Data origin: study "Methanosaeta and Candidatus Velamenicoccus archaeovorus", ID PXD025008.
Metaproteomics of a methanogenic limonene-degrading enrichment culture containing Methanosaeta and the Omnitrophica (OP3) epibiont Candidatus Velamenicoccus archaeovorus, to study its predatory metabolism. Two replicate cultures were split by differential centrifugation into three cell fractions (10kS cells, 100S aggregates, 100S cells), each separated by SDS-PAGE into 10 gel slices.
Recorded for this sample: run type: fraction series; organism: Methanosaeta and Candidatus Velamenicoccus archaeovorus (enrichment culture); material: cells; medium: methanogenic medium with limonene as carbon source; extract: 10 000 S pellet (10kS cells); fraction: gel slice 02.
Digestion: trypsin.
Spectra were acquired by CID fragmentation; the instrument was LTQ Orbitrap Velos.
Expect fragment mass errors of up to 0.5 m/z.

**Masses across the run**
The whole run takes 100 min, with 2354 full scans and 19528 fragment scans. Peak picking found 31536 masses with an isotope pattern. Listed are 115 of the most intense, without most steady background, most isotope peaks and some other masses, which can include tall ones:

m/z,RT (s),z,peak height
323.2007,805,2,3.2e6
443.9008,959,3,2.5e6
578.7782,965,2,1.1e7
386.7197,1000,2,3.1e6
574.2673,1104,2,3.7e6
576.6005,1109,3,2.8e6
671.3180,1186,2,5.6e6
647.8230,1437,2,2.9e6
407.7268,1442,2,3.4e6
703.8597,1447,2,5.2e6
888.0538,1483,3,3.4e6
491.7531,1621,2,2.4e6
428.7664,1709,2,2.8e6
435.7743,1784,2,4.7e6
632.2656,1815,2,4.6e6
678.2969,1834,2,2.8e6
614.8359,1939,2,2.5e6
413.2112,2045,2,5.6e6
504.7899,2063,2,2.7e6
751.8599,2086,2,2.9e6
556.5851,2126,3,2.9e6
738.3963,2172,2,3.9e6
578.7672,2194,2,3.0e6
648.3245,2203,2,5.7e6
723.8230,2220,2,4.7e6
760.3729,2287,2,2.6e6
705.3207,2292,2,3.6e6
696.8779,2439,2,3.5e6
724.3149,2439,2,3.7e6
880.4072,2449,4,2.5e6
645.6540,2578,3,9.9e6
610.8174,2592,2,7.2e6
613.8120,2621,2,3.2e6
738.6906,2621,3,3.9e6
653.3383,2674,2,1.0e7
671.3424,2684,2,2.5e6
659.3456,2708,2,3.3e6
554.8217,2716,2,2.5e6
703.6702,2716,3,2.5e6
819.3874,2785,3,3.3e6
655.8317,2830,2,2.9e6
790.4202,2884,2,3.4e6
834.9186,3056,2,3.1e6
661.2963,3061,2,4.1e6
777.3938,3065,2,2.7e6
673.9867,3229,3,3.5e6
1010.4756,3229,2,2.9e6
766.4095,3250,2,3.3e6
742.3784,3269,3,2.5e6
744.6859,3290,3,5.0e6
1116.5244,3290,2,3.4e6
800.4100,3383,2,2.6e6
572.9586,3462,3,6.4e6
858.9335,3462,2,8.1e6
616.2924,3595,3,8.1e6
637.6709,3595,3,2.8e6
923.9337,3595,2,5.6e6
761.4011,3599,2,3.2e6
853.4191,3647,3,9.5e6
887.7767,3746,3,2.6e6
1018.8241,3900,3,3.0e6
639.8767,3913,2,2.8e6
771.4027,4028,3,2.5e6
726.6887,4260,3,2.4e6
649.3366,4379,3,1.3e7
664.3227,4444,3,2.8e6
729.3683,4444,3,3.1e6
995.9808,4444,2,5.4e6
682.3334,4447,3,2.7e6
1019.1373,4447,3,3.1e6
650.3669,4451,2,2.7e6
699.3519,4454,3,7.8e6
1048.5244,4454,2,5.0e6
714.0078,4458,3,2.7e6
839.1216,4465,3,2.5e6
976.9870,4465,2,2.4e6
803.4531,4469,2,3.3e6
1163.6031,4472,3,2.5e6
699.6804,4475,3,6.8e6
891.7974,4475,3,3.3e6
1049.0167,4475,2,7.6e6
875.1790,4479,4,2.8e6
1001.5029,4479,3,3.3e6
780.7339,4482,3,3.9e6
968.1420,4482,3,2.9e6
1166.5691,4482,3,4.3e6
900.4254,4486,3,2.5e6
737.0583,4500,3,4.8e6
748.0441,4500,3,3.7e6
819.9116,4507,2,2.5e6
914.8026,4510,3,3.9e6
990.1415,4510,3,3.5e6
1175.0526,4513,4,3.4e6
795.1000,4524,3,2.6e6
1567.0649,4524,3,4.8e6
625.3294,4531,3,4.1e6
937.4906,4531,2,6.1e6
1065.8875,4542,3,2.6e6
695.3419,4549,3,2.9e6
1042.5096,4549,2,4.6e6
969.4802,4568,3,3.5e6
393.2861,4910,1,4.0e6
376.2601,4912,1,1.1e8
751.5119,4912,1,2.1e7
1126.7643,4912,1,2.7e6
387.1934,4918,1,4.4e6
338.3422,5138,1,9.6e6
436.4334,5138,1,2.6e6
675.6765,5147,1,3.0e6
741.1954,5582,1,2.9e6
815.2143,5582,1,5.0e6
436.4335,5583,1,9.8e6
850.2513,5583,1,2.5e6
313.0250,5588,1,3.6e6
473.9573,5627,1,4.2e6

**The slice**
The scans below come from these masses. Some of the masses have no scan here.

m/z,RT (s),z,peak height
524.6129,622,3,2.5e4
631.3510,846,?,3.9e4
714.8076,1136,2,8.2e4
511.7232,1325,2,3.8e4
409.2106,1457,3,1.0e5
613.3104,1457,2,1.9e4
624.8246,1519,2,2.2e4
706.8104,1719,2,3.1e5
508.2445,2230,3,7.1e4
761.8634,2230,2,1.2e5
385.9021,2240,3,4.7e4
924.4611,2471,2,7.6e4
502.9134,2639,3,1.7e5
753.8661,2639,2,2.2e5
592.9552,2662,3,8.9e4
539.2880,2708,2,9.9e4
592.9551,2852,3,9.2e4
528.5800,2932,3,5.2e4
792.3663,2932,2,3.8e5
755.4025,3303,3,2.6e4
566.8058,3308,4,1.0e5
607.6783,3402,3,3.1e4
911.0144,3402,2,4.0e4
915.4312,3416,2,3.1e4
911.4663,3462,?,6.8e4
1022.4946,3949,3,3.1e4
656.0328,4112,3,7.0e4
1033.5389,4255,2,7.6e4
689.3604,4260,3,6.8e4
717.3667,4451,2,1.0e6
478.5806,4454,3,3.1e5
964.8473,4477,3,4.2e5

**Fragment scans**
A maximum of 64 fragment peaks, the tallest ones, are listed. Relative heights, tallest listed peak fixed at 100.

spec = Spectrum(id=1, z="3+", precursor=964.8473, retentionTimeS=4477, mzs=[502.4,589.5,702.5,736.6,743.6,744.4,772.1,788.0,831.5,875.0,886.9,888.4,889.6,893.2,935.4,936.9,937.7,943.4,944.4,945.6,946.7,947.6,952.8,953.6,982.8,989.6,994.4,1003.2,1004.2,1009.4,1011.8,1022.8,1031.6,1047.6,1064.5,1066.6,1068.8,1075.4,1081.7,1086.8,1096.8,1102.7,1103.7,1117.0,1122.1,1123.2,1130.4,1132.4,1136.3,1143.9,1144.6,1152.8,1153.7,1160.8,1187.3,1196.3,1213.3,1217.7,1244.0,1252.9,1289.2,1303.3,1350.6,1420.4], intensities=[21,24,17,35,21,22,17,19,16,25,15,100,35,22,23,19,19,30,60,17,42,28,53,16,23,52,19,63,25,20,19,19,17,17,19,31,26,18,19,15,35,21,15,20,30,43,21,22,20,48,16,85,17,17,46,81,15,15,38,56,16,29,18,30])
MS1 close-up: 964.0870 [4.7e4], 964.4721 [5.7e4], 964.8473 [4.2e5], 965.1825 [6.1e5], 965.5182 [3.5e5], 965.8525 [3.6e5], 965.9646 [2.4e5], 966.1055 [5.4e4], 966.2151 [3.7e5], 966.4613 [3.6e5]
First choice: TLTDAEINPVHQSVLDGLTGELSLTLR
Estimated confidence: confident, 99%
Annotated peaks: 502.4 y4 or b5, 589.5 y5, 702.5 y6, 831.5 y7, 888.4 y8, 952.8 b18²⁺, 989.6 y9, 1003.2 b19²⁺, 1031.6 b20²⁺, 1075.4 y20²⁺, 1102.7 y10, 1103.7 y10+i, 1152.8 b22²⁺, 1187.3 b23-H2O²⁺ or y22-H2O²⁺, 1196.3 y22²⁺ or b23²⁺, 1252.9 b24²⁺, 1289.2 y24²⁺, 1303.3 b25²⁺

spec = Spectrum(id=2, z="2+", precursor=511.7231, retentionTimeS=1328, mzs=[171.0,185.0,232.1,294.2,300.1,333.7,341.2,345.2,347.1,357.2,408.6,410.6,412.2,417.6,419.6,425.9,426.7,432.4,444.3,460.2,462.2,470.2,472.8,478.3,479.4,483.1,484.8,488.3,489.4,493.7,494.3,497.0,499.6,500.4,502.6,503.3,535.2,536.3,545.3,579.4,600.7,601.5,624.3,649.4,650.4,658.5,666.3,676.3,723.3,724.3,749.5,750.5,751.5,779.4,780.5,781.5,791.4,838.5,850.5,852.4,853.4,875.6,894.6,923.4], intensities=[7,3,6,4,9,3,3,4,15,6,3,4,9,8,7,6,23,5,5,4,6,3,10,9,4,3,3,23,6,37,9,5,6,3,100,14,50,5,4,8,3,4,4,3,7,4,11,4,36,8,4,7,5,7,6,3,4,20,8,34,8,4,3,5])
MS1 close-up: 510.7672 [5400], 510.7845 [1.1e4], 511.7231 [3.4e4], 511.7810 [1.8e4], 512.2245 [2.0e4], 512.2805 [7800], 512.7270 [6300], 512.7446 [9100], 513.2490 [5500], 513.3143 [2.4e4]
First choice: VAEGMGMDGR
Estimated confidence: confident, 99%
Annotated peaks: 232.1 y2, 300.1 b3, 347.1 y3, 357.2 b4, 426.7 y8²⁺, 470.2 b5-H2O, 478.3 y4, 488.3 b5, 489.4 b5+i, 502.6 precursor-H2O²⁺, 535.2 y5, 536.3 y5+i, 545.3 b6, 666.3 y6, 676.3 b7, 723.3 y7, 724.3 y7+i, 791.4 b8, 852.4 y8, 853.4 y8+i, 923.4 y9

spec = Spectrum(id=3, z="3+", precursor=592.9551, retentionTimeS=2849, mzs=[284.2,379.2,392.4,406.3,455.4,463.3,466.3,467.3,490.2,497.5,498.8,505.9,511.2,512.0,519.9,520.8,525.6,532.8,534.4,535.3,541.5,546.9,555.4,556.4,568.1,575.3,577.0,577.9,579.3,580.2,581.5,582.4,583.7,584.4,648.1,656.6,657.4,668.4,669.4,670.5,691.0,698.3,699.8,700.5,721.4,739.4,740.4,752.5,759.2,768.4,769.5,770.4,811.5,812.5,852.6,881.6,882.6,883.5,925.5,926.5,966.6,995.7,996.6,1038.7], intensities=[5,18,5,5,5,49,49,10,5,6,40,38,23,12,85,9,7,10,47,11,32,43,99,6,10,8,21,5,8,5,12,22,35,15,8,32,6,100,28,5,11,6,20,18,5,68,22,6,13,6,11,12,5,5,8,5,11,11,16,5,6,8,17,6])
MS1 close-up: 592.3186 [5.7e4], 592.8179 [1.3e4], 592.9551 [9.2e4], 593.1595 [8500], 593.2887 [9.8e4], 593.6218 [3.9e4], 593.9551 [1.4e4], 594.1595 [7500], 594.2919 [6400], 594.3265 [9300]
First choice: LM(ox)GEHNINIAAMSFGR
Estimated confidence: confident, 99%
Annotated peaks: 379.2 y3, 406.3 b7²⁺, 463.3 b8²⁺, 466.3 y4, 467.3 y4+i, 519.9 b9²⁺, 555.4 b10²⁺, 579.3 y5-H2O, 584.4 b5, 656.6 b12²⁺, 668.4 y6, 669.4 y6+i, 691.0 b13-H2O²⁺, 698.3 b6, 699.8 b13²⁺, 739.4 y7, 740.4 y7+i, 759.2 y14²⁺, 811.5 b7, 852.6 y8, 925.5 b8, 926.5 b8+i, 966.6 y9, 1038.7 b9

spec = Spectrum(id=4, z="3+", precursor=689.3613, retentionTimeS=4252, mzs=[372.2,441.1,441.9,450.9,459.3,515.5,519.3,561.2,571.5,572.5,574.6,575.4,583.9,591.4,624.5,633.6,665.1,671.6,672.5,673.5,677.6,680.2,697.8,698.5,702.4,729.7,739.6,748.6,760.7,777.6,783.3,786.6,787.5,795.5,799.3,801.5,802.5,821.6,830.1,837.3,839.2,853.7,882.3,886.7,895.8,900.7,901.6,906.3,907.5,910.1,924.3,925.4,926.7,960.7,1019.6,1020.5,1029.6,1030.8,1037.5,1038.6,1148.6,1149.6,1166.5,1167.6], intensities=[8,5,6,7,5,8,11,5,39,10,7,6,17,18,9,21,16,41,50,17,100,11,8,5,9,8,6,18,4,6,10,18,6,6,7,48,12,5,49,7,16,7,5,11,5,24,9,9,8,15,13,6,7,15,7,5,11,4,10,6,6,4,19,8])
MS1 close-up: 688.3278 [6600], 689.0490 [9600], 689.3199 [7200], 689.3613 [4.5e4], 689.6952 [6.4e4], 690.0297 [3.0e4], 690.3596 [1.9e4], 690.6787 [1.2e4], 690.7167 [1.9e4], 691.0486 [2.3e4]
First choice: EFLSNEGFIEVETPILTK
Estimated confidence: confident, 99%
Annotated peaks: 372.2 b3-H2O, 450.9 y8²⁺, 459.3 b4-H2O, 515.5 y9²⁺, 519.3 b9²⁺, 571.5 y5, 572.5 y5+i, 583.9 b10²⁺, 591.4 b5, 624.5 b11-H2O²⁺, 633.6 b11²⁺, 665.1 y12-H2O²⁺, 672.5 y6, 673.5 y6+i, 702.4 b6-H2O, 748.6 b13²⁺, 786.6 y14-H2O²⁺, 795.5 y14²⁺, 801.5 y7, 802.5 y7+i, 830.1 y15-H2O²⁺, 839.2 y15²⁺, 853.7 b15²⁺, 886.7 y16-H2O²⁺, 895.8 y16²⁺, 900.7 y8, 901.6 y8+i, 906.3 b8-H2O, 910.1 b16²⁺, 924.3 b8, 925.4 b8+i, 1019.6 b9-H2O, 1029.6 y9, 1030.8 y9+i, 1037.5 b9, 1038.6 b9+i, 1148.6 b10-H2O, 1149.6 b10-H2O+i, 1166.5 b10, 1167.6 b10+i

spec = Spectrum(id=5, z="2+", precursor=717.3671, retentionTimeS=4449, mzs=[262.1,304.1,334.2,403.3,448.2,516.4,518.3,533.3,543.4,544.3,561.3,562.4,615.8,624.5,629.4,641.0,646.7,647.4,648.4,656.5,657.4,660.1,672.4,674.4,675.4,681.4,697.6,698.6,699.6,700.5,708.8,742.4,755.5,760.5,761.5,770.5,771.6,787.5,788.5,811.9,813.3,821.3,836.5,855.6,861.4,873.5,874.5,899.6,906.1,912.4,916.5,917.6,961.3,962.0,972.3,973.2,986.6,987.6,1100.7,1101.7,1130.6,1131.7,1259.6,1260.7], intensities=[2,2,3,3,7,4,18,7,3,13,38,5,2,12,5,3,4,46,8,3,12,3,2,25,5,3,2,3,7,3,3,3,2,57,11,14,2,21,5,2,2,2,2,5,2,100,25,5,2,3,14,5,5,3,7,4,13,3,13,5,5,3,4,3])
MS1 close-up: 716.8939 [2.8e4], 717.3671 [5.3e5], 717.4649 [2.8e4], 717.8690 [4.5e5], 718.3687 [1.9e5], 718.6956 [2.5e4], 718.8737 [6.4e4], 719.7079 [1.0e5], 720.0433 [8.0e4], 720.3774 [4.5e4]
First choice: DAFNILIEDVER
Estimated confidence: confident, 99%
Annotated peaks: 304.1 y2, 334.2 b3, 403.3 y3, 448.2 b4, 518.3 y4, 533.3 a5, 543.4 b5-H2O, 544.3 b5-NH3, 561.3 b5, 562.4 b5+i, 624.5 y10²⁺, 629.4 y5-H2O, 647.4 y5, 648.4 y5+i, 656.5 b6-H2O, 657.4 b6-NH3, 660.1 y11²⁺, 674.4 b6, 675.4 b6+i, 742.4 y6-H2O, 760.5 y6, 761.5 y6+i, 770.5 b7-NH3, 771.6 b7-NH3+i, 787.5 b7, 788.5 b7+i, 873.5 y7, 874.5 y7+i, 899.6 b8-NH3, 916.5 b8, 917.6 b8+i, 986.6 y8, 987.6 y8+i, 1100.7 y9, 1101.7 y9+i, 1130.6 b10, 1131.7 b10+i, 1259.6 b11, 1260.7 b11+i

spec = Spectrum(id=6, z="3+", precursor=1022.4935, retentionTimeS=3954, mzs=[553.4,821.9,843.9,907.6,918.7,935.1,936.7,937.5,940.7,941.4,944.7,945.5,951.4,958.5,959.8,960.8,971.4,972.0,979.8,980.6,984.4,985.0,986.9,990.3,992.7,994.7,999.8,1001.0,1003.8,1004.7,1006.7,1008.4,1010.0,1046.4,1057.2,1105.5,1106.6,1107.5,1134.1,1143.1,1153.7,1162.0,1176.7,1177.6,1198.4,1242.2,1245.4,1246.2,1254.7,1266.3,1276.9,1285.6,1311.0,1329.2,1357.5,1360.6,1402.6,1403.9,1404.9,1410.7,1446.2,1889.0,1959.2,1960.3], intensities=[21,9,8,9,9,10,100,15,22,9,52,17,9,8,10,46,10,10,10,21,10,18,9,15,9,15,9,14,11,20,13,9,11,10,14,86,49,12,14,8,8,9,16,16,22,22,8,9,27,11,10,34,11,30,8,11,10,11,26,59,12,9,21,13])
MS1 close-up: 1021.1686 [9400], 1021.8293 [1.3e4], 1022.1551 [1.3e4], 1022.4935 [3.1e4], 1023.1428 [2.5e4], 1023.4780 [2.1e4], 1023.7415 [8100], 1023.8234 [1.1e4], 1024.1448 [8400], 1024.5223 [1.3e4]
First choice: LDTLNPENTVLEEAYNAAPGTM(ox)SQEALR with an M+2 precursor
Estimated confidence: possible, 60%
Close rivals: other [possible, 40%]
Annotated peaks: 553.4 y10²⁺, 918.7 y17-H2O²⁺, 944.7 b17²⁺, 951.4 y8, 984.4 y18²⁺, 1008.4 y9, 1057.2 b20²⁺, 1105.5 y10, 1106.6 y10+i, 1176.7 y11, 1245.4 y23-H2O²⁺, 1959.2 b18, 1960.3 b18+i

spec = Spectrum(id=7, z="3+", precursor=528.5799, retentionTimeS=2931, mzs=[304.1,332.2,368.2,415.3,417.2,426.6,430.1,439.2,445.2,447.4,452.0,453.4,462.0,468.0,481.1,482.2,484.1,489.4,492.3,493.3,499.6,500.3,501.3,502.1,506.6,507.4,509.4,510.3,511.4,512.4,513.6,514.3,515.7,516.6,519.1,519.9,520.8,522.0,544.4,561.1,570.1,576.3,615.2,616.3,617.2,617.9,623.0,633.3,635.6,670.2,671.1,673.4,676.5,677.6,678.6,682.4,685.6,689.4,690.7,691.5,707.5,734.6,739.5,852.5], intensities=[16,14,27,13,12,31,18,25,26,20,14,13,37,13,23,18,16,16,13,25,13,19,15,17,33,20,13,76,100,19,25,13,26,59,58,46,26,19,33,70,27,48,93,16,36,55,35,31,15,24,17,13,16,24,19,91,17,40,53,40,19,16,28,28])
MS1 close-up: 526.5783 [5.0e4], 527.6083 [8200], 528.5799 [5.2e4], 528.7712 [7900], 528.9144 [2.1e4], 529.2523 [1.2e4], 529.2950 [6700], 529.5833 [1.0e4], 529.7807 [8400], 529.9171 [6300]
First choice: AMEIVYDEDTLER
Estimated confidence: confident, 99%
Annotated peaks: 304.1 y2 or a3, 332.2 b3, 417.2 y3, 439.2 y7²⁺, 445.2 b4, 500.3 y4-H2O, 544.4 b5, 633.3 y5

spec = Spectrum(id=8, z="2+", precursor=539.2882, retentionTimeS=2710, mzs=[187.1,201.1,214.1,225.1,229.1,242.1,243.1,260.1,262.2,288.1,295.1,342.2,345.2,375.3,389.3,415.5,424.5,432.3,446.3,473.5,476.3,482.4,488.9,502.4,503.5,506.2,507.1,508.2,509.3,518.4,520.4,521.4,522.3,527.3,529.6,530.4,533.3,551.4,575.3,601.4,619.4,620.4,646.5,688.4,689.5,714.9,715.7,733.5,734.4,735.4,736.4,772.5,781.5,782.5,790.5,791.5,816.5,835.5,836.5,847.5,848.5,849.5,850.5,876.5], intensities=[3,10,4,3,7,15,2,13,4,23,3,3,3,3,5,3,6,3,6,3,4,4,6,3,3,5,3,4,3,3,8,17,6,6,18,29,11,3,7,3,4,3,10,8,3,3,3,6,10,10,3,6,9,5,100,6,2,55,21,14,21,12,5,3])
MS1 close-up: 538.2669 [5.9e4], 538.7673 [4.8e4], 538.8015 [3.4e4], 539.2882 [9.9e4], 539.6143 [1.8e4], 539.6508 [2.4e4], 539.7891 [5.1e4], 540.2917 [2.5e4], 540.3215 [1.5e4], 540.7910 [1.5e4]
First choice: TWGSLSALSR
Estimated confidence: confident, 99%
Annotated peaks: 260.1 a2, 262.2 y2, 288.1 b2, 345.2 b3, 375.3 y3, 432.3 b4, 446.3 y4, 527.3 b5-H2O, 530.4 precursor-H2O²⁺, 533.3 y5, 646.5 y6, 733.5 y7, 772.5 y8-H2O, 790.5 y8, 791.5 y8+i, 816.5 b8

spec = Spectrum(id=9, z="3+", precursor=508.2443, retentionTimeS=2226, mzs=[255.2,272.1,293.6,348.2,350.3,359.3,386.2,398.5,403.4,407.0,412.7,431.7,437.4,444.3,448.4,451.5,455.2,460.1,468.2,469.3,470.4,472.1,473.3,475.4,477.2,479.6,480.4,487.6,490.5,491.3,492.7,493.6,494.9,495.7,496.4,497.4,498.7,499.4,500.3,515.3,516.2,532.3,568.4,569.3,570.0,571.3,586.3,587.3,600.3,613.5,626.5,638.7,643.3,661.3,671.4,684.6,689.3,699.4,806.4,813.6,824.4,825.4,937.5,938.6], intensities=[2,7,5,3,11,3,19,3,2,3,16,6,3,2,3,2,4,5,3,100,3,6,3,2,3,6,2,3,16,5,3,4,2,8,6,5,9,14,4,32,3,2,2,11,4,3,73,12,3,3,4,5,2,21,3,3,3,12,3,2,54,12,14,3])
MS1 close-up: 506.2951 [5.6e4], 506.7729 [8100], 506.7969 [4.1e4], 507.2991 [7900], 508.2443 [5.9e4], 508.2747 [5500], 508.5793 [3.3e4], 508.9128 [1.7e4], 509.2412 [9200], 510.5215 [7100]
First choice: M(ox)VTPSEYLAENPR
Estimated confidence: confident, 99%
Annotated peaks: 255.2 y2-NH3, 272.1 y2, 348.2 b3, 350.3 y6²⁺, 386.2 y3, 412.7 b7²⁺, 431.7 y7²⁺, 469.3 b8²⁺, 515.3 y4, 516.2 y4+i, 532.3 b5, 569.3 b10²⁺ or y5-NH3, 586.3 y5, 587.3 y5+i, 643.3 b6-H2O, 661.3 b6, 699.4 y6, 824.4 b7, 825.4 b7+i, 937.5 b8, 938.6 b8+i

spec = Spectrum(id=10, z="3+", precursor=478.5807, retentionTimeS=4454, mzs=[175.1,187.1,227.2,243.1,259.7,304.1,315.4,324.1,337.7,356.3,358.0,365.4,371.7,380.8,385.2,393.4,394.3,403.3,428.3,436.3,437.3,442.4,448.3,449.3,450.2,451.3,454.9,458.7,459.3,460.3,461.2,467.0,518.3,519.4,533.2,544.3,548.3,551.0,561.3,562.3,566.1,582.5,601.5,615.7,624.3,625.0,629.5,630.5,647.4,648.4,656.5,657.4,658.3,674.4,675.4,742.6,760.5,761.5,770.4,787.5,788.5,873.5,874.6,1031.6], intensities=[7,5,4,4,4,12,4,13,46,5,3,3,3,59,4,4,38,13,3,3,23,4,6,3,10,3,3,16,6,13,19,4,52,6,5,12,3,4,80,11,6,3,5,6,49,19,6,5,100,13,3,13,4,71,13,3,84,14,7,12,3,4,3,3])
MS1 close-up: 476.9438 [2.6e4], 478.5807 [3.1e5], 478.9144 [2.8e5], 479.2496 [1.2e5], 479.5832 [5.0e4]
The same neutral mass as scan 5, in a different charge state and at about the same time. Shared peaks include scan 5's b7, y2, y3, y4, y5, y6, y7 and y10²⁺.
First choice: DAFNILIEDVER
Estimated confidence: confident, 99%
Annotated peaks: 175.1 y1, 187.1 b2, 259.7 y4²⁺, 304.1 y2, 324.1 y5²⁺, 337.7 b6²⁺, 380.8 y6²⁺, 394.3 b7²⁺, 403.3 y3, 437.3 y7²⁺, 448.3 b4, 458.7 b8²⁺, 518.3 y4, 519.4 y4+i, 544.3 b5-NH3, 551.0 y9²⁺, 561.3 b5, 562.3 b5+i, 624.3 y10²⁺, 647.4 y5, 648.4 y5+i, 657.4 b6-NH3, 658.3 b6-NH3+i, 674.4 b6, 675.4 b6+i, 760.5 y6, 761.5 y6+i, 787.5 b7, 788.5 b7+i, 873.5 y7, 874.6 y7+i, 1031.6 b9

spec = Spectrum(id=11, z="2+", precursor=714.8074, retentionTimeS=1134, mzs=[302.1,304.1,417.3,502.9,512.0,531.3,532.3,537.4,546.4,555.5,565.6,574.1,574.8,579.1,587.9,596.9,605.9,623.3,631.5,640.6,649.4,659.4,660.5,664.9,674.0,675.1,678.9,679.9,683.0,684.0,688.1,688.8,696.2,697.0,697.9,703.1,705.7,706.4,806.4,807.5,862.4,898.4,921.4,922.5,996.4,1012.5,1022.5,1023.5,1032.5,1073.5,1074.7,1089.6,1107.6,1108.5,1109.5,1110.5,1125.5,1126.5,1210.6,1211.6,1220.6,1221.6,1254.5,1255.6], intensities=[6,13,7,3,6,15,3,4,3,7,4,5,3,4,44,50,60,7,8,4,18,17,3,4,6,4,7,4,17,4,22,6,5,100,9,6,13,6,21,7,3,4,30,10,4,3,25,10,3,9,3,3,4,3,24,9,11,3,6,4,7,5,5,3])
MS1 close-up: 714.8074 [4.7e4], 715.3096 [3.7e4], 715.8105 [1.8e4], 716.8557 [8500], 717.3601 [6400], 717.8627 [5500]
First choice: MSTSTDM(ox)QNIER
Estimated confidence: confident, 99%
Annotated peaks: 302.1 b3-H2O, 304.1 y2, 417.3 y3, 531.3 y4, 532.3 y4+i, 555.5 y9²⁺, 596.9 y10-H2O²⁺, 605.9 y10²⁺, 623.3 b6, 649.4 y11²⁺, 659.4 y5, 660.5 y5+i, 705.7 precursor-H2O²⁺, 806.4 y6, 807.5 y6+i, 898.4 b8, 921.4 y7, 922.5 y7+i, 1012.5 b9, 1022.5 y8, 1023.5 y8+i, 1107.6 b10-H2O, 1109.5 y9, 1110.5 y9+i, 1125.5 b10, 1126.5 b10+i, 1210.6 y10, 1211.6 y10+i, 1254.5 b11, 1255.6 b11+i

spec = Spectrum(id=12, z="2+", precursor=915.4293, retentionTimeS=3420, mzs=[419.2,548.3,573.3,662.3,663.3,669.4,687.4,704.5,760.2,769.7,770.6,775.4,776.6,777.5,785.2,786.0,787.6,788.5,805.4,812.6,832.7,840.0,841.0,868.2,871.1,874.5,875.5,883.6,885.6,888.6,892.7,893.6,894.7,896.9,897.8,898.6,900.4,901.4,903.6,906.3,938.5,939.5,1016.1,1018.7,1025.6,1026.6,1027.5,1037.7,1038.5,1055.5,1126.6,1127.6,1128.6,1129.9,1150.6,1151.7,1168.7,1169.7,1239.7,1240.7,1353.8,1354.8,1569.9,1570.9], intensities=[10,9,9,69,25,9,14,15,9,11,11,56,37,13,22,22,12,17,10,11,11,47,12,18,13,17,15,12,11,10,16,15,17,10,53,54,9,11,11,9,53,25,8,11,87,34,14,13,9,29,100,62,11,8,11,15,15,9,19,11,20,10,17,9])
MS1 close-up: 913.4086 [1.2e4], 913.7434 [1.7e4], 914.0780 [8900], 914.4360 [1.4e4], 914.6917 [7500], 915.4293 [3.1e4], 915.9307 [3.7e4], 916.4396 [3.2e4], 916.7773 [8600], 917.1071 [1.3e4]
First choice: FISENLTSYINEDER
Estimated confidence: confident, 99%
Annotated peaks: 419.2 y3, 548.3 y4, 573.3 b5-H2O, 662.3 y5, 663.3 y5+i, 687.4 b6-NH3, 704.5 b6, 775.4 y6, 787.6 b7-H2O, 788.5 b7-NH3, 805.4 b7, 874.5 b8-H2O, 892.7 b8, 938.5 y7, 939.5 y7+i, 1025.6 y8, 1026.6 y8+i, 1037.7 b9-H2O, 1038.5 b9-H2O+i, 1055.5 b9, 1126.6 y9, 1127.6 y9+i, 1150.6 b10-H2O, 1151.7 b10-NH3, 1168.7 b10, 1169.7 b10+i, 1239.7 y10, 1240.7 y10+i, 1353.8 y11, 1354.8 y11+i, 1569.9 y13, 1570.9 y13+i

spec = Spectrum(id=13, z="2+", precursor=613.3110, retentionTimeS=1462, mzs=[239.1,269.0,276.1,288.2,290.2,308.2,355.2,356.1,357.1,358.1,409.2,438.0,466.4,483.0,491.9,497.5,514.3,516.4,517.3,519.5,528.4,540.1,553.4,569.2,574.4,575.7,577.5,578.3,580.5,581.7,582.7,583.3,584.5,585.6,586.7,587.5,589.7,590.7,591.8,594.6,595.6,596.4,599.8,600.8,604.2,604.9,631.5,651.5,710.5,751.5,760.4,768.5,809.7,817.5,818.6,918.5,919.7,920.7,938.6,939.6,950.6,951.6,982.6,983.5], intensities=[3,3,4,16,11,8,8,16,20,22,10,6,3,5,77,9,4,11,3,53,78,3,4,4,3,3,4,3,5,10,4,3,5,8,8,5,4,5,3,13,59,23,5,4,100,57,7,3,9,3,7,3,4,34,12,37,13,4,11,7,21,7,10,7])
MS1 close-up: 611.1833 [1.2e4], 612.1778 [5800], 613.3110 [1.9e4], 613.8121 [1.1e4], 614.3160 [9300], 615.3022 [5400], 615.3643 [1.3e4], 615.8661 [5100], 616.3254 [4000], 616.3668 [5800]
First choice: GIHTGEDVELR
Estimated confidence: confident, 99%
Annotated peaks: 288.2 y2, 290.2 b3-H2O, 308.2 b3, 409.2 b4, 466.4 b5, 516.4 y4, 517.3 y4+i, 519.5 y9-H2O²⁺, 528.4 y9²⁺, 604.2 precursor-H2O²⁺, 631.5 y5, 710.5 b7, 760.4 y6, 817.5 y7, 818.6 y7+i, 918.5 y8, 919.7 y8+i, 938.6 b9, 939.6 b9+i

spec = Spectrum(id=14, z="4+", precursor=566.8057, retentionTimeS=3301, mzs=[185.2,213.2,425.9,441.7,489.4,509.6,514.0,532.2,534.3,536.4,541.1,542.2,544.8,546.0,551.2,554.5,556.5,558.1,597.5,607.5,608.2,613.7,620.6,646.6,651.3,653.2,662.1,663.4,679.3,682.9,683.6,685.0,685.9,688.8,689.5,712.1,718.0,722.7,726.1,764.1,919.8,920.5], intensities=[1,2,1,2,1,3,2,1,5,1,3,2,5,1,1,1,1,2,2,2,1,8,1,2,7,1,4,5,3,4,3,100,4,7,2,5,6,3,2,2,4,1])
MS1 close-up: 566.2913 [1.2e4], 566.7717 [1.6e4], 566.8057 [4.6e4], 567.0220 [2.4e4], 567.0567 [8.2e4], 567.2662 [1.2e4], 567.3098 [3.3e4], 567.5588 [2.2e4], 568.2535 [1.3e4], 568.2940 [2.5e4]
First choice: IVTIEDAAELKLNQEHWVR
Estimated confidence: probable, 90%
Annotated peaks: 597.5 y4, 651.3 y16³⁺, 662.1 y10²⁺, 685.0 y17³⁺, 919.8 y15²⁺

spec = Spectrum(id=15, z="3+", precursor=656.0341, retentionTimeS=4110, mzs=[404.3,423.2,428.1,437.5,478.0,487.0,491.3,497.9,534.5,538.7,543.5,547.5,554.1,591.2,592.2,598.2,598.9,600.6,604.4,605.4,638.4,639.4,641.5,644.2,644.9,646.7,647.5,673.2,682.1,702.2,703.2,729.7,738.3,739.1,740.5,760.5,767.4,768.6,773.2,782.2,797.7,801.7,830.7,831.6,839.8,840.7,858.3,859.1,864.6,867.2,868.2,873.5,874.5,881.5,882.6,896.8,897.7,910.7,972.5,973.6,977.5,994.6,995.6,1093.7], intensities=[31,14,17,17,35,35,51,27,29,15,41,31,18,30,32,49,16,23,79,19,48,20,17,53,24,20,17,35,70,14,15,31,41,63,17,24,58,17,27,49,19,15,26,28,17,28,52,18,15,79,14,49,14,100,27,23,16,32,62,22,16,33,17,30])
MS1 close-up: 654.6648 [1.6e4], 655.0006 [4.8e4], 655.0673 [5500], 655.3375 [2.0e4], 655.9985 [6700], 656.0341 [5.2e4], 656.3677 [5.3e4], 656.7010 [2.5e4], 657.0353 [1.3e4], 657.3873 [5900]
First choice: SKLDTNTIVLNYLSGLSK
Estimated confidence: confident, 99%
Annotated peaks: 404.3 y4, 437.5 b8²⁺, 487.0 b9²⁺, 491.3 y5, 497.9 y9²⁺, 534.5 b10-H2O²⁺, 543.5 b10²⁺, 547.5 y10²⁺, 600.6 b11²⁺, 604.4 y6, 605.4 y6+i, 682.1 b12²⁺, 760.5 b7, 767.4 y7, 768.6 y7+i, 782.2 b14²⁺, 867.2 b16²⁺, 873.5 b8, 874.5 b8+i, 881.5 y8, 882.6 y8+i, 910.7 b17²⁺, 972.5 b9, 973.6 b9+i, 977.5 y9-NH3, 994.6 y9, 995.6 y9+i, 1093.7 y10

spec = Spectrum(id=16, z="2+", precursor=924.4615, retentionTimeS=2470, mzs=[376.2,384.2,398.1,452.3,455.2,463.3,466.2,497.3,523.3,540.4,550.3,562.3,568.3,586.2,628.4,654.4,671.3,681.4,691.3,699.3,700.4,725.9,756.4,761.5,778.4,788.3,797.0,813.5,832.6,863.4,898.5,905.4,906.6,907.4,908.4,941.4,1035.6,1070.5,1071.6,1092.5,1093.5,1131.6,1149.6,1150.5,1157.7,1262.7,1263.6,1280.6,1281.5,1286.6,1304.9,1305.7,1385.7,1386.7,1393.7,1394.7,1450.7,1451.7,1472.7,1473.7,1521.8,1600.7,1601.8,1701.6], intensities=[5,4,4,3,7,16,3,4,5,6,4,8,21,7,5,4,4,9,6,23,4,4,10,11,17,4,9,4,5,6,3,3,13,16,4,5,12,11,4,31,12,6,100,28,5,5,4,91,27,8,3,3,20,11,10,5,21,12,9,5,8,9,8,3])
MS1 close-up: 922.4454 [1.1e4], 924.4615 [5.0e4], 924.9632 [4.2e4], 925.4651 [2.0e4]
First choice: ALAAAGIMGGQESEVSGATK
Estimated confidence: confident, 99%
Annotated peaks: 376.2 y4, 398.1 b5, 455.2 b6, 463.3 y5, 540.4 a7, 550.3 b7-H2O, 562.3 y6, 568.3 b7, 671.3 a8, 681.4 b8-H2O, 691.3 y7, 699.3 b8, 700.4 b8+i, 725.9 y15²⁺, 756.4 b9, 761.5 y16²⁺, 778.4 y8, 797.0 y17²⁺, 813.5 b10, 832.6 y18²⁺, 907.4 y9, 908.4 y9+i, 941.4 b11, 1035.6 y10, 1070.5 b12, 1071.6 b12+i, 1092.5 y11, 1093.5 y11+i, 1131.6 y12-H2O, 1149.6 y12, 1150.5 y12+i, 1157.7 b13, 1262.7 y13-H2O, 1280.6 y13, 1281.5 y13+i, 1286.6 b14, 1385.7 b15, 1386.7 b15+i, 1393.7 y14, 1394.7 y14+i, 1450.7 y15, 1451.7 y15+i, 1472.7 b16, 1473.7 b16+i, 1521.8 y16, 1600.7 b18, 1601.8 b18+i

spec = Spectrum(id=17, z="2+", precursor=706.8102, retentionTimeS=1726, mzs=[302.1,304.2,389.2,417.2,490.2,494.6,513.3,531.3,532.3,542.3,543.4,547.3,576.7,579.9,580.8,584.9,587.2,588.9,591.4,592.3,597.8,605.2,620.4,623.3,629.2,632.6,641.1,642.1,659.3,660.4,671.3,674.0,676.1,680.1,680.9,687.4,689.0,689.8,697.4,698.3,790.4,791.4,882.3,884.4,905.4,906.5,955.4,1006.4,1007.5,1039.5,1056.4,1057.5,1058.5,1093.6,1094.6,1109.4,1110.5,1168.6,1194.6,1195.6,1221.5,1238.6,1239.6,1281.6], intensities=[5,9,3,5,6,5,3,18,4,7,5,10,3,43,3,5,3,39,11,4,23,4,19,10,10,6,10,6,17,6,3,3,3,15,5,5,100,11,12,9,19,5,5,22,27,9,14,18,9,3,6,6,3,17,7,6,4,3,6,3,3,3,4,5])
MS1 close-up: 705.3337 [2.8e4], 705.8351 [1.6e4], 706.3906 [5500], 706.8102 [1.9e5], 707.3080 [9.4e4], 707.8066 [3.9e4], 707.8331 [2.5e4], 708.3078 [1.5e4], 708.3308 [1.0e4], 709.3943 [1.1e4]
Relative to scan 11, this peptide measures about 15.99 Da lighter. Recurring here: that scan's b6, y2, y3, y4 and y5. Shifted by that mass: scan 11's b8 to 882.3, b10 to 1109.4, b11 to 1238.6, y6 to 790.4, y7 to 905.4.
First choice: MSTSTDMQNIER
Estimated confidence: confident, 99%
Annotated peaks: 302.1 b3-H2O, 304.2 y2, 389.2 b4-H2O, 417.2 y3, 490.2 b5-H2O, 513.3 y4-H2O, 531.3 y4, 532.3 y4+i, 547.3 y9²⁺, 588.9 y10-H2O²⁺, 597.8 y10²⁺, 605.2 b6-H2O, 623.3 b6, 659.3 y5, 660.4 y5+i, 790.4 y6, 791.4 y6+i, 882.3 b8, 905.4 y7, 906.5 y7+i, 1006.4 y8, 1007.5 y8+i, 1093.6 y9, 1094.6 y9+i, 1109.4 b10, 1110.5 b10+i, 1194.6 y10, 1195.6 y10+i, 1221.5 b11-NH3, 1238.6 b11, 1281.6 y11

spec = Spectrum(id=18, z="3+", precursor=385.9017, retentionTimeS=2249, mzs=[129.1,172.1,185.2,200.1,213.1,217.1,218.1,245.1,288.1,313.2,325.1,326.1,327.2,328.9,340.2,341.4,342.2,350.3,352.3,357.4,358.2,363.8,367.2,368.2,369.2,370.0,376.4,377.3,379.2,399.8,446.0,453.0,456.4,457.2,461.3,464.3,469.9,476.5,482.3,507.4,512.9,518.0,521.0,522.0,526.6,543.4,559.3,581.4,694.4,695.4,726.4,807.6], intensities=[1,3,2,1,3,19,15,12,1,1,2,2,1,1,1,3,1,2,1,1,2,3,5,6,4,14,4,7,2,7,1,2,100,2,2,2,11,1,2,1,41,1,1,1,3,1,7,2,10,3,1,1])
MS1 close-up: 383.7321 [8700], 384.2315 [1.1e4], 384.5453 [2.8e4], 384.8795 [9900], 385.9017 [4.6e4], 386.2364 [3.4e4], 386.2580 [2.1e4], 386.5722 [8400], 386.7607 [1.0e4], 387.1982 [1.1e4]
First choice: MIIVLRPDAK
Estimated confidence: confident, 99%
Annotated peaks: 217.1 a2, 245.1 b2, 350.3 y6²⁺, 358.2 b3, 363.8 b6²⁺, 399.8 y7²⁺, 456.4 y8²⁺, 469.9 b8²⁺, 512.9 y9²⁺

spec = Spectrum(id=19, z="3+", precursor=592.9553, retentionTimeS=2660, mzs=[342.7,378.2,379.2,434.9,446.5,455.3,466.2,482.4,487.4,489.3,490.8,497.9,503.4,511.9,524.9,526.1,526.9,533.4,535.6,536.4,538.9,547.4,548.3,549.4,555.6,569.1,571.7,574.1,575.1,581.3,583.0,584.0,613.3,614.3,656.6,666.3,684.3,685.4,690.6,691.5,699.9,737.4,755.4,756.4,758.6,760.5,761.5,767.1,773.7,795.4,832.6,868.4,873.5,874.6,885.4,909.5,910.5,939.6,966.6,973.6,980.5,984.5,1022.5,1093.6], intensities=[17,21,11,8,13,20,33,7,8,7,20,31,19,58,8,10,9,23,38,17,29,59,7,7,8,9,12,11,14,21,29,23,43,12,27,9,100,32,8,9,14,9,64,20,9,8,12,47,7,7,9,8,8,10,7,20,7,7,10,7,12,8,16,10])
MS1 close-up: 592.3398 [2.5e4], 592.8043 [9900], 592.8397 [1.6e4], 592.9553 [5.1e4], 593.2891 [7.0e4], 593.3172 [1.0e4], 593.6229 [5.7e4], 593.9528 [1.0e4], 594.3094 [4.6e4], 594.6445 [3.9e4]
Same precursor as scan 3, but 3 min earlier. A modification may sit on another residue here, which would move the fragments between the two sites. Shared peaks include scan 3's b12²⁺, b13²⁺, y3 and y4.
First choice: LMGEHNINIAAM(ox)SFGR
Estimated confidence: confident, 99%
Annotated peaks: 342.7 y6²⁺, 378.2 y7²⁺, 379.2 y3, 434.9 y8²⁺, 455.3 b8²⁺, 466.2 y4, 511.9 b9²⁺ or y14³⁺, 547.4 b10²⁺, 555.6 y15³⁺, 583.0 b11²⁺, 613.3 y5, 614.3 y5+i, 656.6 b12²⁺, 666.3 y6-H2O, 684.3 y6, 685.4 y6+i, 699.9 b13²⁺, 737.4 y7-H2O, 755.4 y7, 756.4 y7+i, 767.1 y14²⁺, 773.7 b14²⁺, 795.4 b7, 832.6 y15²⁺, 868.4 y8, 909.5 b8, 910.5 b8+i, 1022.5 b9, 1093.6 b10

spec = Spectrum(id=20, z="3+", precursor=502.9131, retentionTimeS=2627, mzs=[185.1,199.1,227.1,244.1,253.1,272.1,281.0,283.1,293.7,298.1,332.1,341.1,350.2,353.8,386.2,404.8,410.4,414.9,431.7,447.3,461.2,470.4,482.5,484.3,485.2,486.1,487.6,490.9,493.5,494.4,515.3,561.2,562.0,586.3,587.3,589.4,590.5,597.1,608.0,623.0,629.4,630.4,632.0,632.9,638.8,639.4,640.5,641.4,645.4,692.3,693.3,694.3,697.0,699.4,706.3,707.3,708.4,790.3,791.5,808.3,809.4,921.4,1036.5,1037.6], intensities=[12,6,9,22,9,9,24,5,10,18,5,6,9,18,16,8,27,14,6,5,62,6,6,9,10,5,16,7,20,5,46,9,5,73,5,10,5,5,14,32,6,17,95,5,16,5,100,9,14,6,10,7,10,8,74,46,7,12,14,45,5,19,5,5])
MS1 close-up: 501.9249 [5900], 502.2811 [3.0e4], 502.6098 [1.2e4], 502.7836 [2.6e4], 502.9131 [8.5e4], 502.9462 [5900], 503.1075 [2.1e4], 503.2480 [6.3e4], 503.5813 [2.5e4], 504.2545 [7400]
Against scan 9, this peptide measures about 15.99 Da lighter. Recurring here: that scan's y2, y3, y4, y5, y6, y6²⁺ and y7²⁺. Shifted by that mass, divided by the ion's charge: scan 9's b3 to 332.1, b6 to 645.4, b7 to 808.3, b7²⁺ to 404.8, b8 to 921.4.
First choice: MVTPSEYLAENPR
Estimated confidence: confident, 99%
Annotated peaks: 272.1 y2, 293.7 y5²⁺, 332.1 b3, 350.2 y6²⁺, 386.2 y3, 404.8 b7²⁺, 431.7 y7²⁺, 461.2 b8²⁺, 515.3 y4, 561.2 b10²⁺, 586.3 y5, 587.3 y5+i, 638.8 y11²⁺, 645.4 b6, 699.4 y6, 790.3 b7-H2O, 808.3 b7, 809.4 b7+i, 921.4 b8

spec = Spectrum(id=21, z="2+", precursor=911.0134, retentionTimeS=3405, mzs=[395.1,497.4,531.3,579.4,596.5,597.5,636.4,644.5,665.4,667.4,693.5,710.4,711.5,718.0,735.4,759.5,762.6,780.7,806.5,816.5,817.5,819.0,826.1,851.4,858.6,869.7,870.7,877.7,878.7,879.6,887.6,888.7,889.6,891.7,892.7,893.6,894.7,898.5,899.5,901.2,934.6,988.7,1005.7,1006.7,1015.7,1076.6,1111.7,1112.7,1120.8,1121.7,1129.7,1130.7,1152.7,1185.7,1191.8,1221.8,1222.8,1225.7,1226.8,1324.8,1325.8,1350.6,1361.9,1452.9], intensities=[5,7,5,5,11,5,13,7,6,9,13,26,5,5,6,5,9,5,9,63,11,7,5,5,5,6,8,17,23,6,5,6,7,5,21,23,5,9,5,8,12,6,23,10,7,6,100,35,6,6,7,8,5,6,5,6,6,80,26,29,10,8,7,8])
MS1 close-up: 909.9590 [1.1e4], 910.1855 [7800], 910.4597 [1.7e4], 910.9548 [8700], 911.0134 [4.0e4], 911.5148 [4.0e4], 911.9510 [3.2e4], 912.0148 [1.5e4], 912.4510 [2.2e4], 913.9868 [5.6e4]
First choice: IALAQVNPVVGDLAGNAAK
Estimated confidence: confident, 99%
Annotated peaks: 497.4 b5, 531.3 y6, 579.4 b6-NH3, 596.5 b6, 597.5 b6+i, 644.5 y7, 693.5 b7-NH3, 710.4 b7, 711.5 b7+i, 759.5 y8, 762.6 y16²⁺, 816.5 y9, 817.5 y9+i, 819.0 y17²⁺, 888.7 b9-H2O, 889.6 b9-NH3, 898.5 y10-NH3, 899.5 y10-NH3+i, 988.7 b10-NH3, 1005.7 b10, 1006.7 b10+i, 1111.7 y12, 1112.7 y12+i, 1225.7 y13, 1226.8 y13+i, 1324.8 y14, 1325.8 y14+i, 1361.9 b14, 1452.9 y15

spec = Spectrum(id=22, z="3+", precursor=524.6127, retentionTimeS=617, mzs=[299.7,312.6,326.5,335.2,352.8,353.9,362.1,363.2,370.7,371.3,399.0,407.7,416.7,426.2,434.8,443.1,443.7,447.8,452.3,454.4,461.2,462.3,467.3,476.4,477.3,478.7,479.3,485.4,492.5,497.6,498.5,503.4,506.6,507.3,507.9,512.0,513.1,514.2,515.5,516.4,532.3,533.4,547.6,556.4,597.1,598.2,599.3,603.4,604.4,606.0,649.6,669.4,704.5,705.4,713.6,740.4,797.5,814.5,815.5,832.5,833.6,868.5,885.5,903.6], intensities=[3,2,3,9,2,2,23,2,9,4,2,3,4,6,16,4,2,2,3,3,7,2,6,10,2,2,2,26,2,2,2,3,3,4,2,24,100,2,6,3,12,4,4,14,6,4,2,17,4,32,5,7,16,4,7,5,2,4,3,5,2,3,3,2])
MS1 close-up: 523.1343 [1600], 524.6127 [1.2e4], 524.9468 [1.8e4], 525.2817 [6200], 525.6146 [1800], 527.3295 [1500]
First choice: NRQQAAAQTAAVSQK
Estimated confidence: confident, 99%
Annotated peaks: 335.2 b6²⁺, 352.8 y7²⁺, 362.1 y3, 363.2 y3+i, 370.7 b7²⁺, 416.7 y8²⁺, 434.8 b8²⁺, 452.3 y9²⁺, 461.2 y4, 462.3 y4+i, 476.4 b9-H2O²⁺, 485.4 b9²⁺, 512.0 b10-H2O²⁺, 532.3 y5, 533.4 y5+i, 556.4 b11²⁺, 603.4 y6, 604.4 y6+i, 606.0 b12²⁺, 669.4 b6, 704.5 y7 or b14-H2O²⁺, 740.4 b7, 832.5 y8, 833.6 y8+i, 868.5 b8

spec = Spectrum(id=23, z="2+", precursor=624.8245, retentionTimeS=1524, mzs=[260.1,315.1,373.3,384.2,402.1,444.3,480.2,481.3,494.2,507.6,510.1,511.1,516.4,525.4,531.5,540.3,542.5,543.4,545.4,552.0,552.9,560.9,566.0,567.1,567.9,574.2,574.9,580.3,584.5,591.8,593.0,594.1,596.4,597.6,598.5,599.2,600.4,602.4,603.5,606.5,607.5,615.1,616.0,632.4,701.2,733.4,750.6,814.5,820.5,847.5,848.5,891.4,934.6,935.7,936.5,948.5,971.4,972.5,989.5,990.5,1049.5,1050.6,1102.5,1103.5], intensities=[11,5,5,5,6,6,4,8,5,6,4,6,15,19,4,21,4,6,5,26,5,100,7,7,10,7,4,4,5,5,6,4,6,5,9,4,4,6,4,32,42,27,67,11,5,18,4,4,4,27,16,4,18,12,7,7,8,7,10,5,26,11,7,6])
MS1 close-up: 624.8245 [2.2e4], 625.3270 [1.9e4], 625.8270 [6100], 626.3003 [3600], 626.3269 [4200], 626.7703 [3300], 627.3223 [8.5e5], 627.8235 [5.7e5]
First choice: GAAN(deam)SNTSTAILK
Estimated confidence: confident, 98%
Annotated peaks: 260.1 y2, 315.1 b4, 373.3 y3, 384.2 b5-H2O, 402.1 b5, 444.3 y4, 516.4 y10-H2O²⁺ or b6, 525.4 y10²⁺, 545.4 y5, 560.9 y11²⁺, 596.4 y12²⁺, 599.2 b7-H2O, 616.0 precursor-H2O²⁺, 632.4 y6, 733.4 y7, 847.5 y8, 848.5 y8+i, 934.6 y9, 935.7 y9+i, 971.4 b11-H2O, 989.5 b11, 990.5 b11+i, 1049.5 y10, 1050.6 y10+i

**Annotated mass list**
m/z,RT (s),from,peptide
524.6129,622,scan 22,NRQQAAAQTAAVSQK
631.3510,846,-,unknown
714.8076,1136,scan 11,MSTSTDM(ox)QNIER
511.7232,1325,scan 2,VAEGMGMDGR
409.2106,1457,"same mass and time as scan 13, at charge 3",GIHTGEDVELR
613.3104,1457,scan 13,GIHTGEDVELR
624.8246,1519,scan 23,GAAN(deam)SNTSTAILK
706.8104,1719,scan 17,MSTSTDMQNIER
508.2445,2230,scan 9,M(ox)VTPSEYLAENPR
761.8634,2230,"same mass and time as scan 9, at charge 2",M(ox)VTPSEYLAENPR
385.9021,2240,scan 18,MIIVLRPDAK
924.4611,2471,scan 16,ALAAAGIMGGQESEVSGATK
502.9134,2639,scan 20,MVTPSEYLAENPR
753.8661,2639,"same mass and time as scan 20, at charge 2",MVTPSEYLAENPR
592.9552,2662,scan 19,LMGEHNINIAAM(ox)SFGR
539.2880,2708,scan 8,TWGSLSALSR
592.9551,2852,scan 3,LM(ox)GEHNINIAAMSFGR
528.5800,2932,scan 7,AMEIVYDEDTLER
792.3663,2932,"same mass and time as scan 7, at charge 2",AMEIVYDEDTLER
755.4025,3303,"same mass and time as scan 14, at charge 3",IVTIEDAAELKLNQEHWVR
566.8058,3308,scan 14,IVTIEDAAELKLNQEHWVR
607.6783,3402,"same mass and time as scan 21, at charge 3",IALAQVNPVVGDLAGNAAK
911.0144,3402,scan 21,IALAQVNPVVGDLAGNAAK
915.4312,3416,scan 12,FISENLTSYINEDER
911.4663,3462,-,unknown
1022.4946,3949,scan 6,LDTLNPENTVLEEAYNAAPGTM(ox)SQEALR with an M+2 precursor (uncertain)
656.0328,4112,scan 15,SKLDTNTIVLNYLSGLSK
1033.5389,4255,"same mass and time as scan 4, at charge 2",EFLSNEGFIEVETPILTK
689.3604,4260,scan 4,EFLSNEGFIEVETPILTK
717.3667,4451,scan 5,DAFNILIEDVER
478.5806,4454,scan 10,DAFNILIEDVER
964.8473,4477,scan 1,TLTDAEINPVHQSVLDGLTGELSLTLR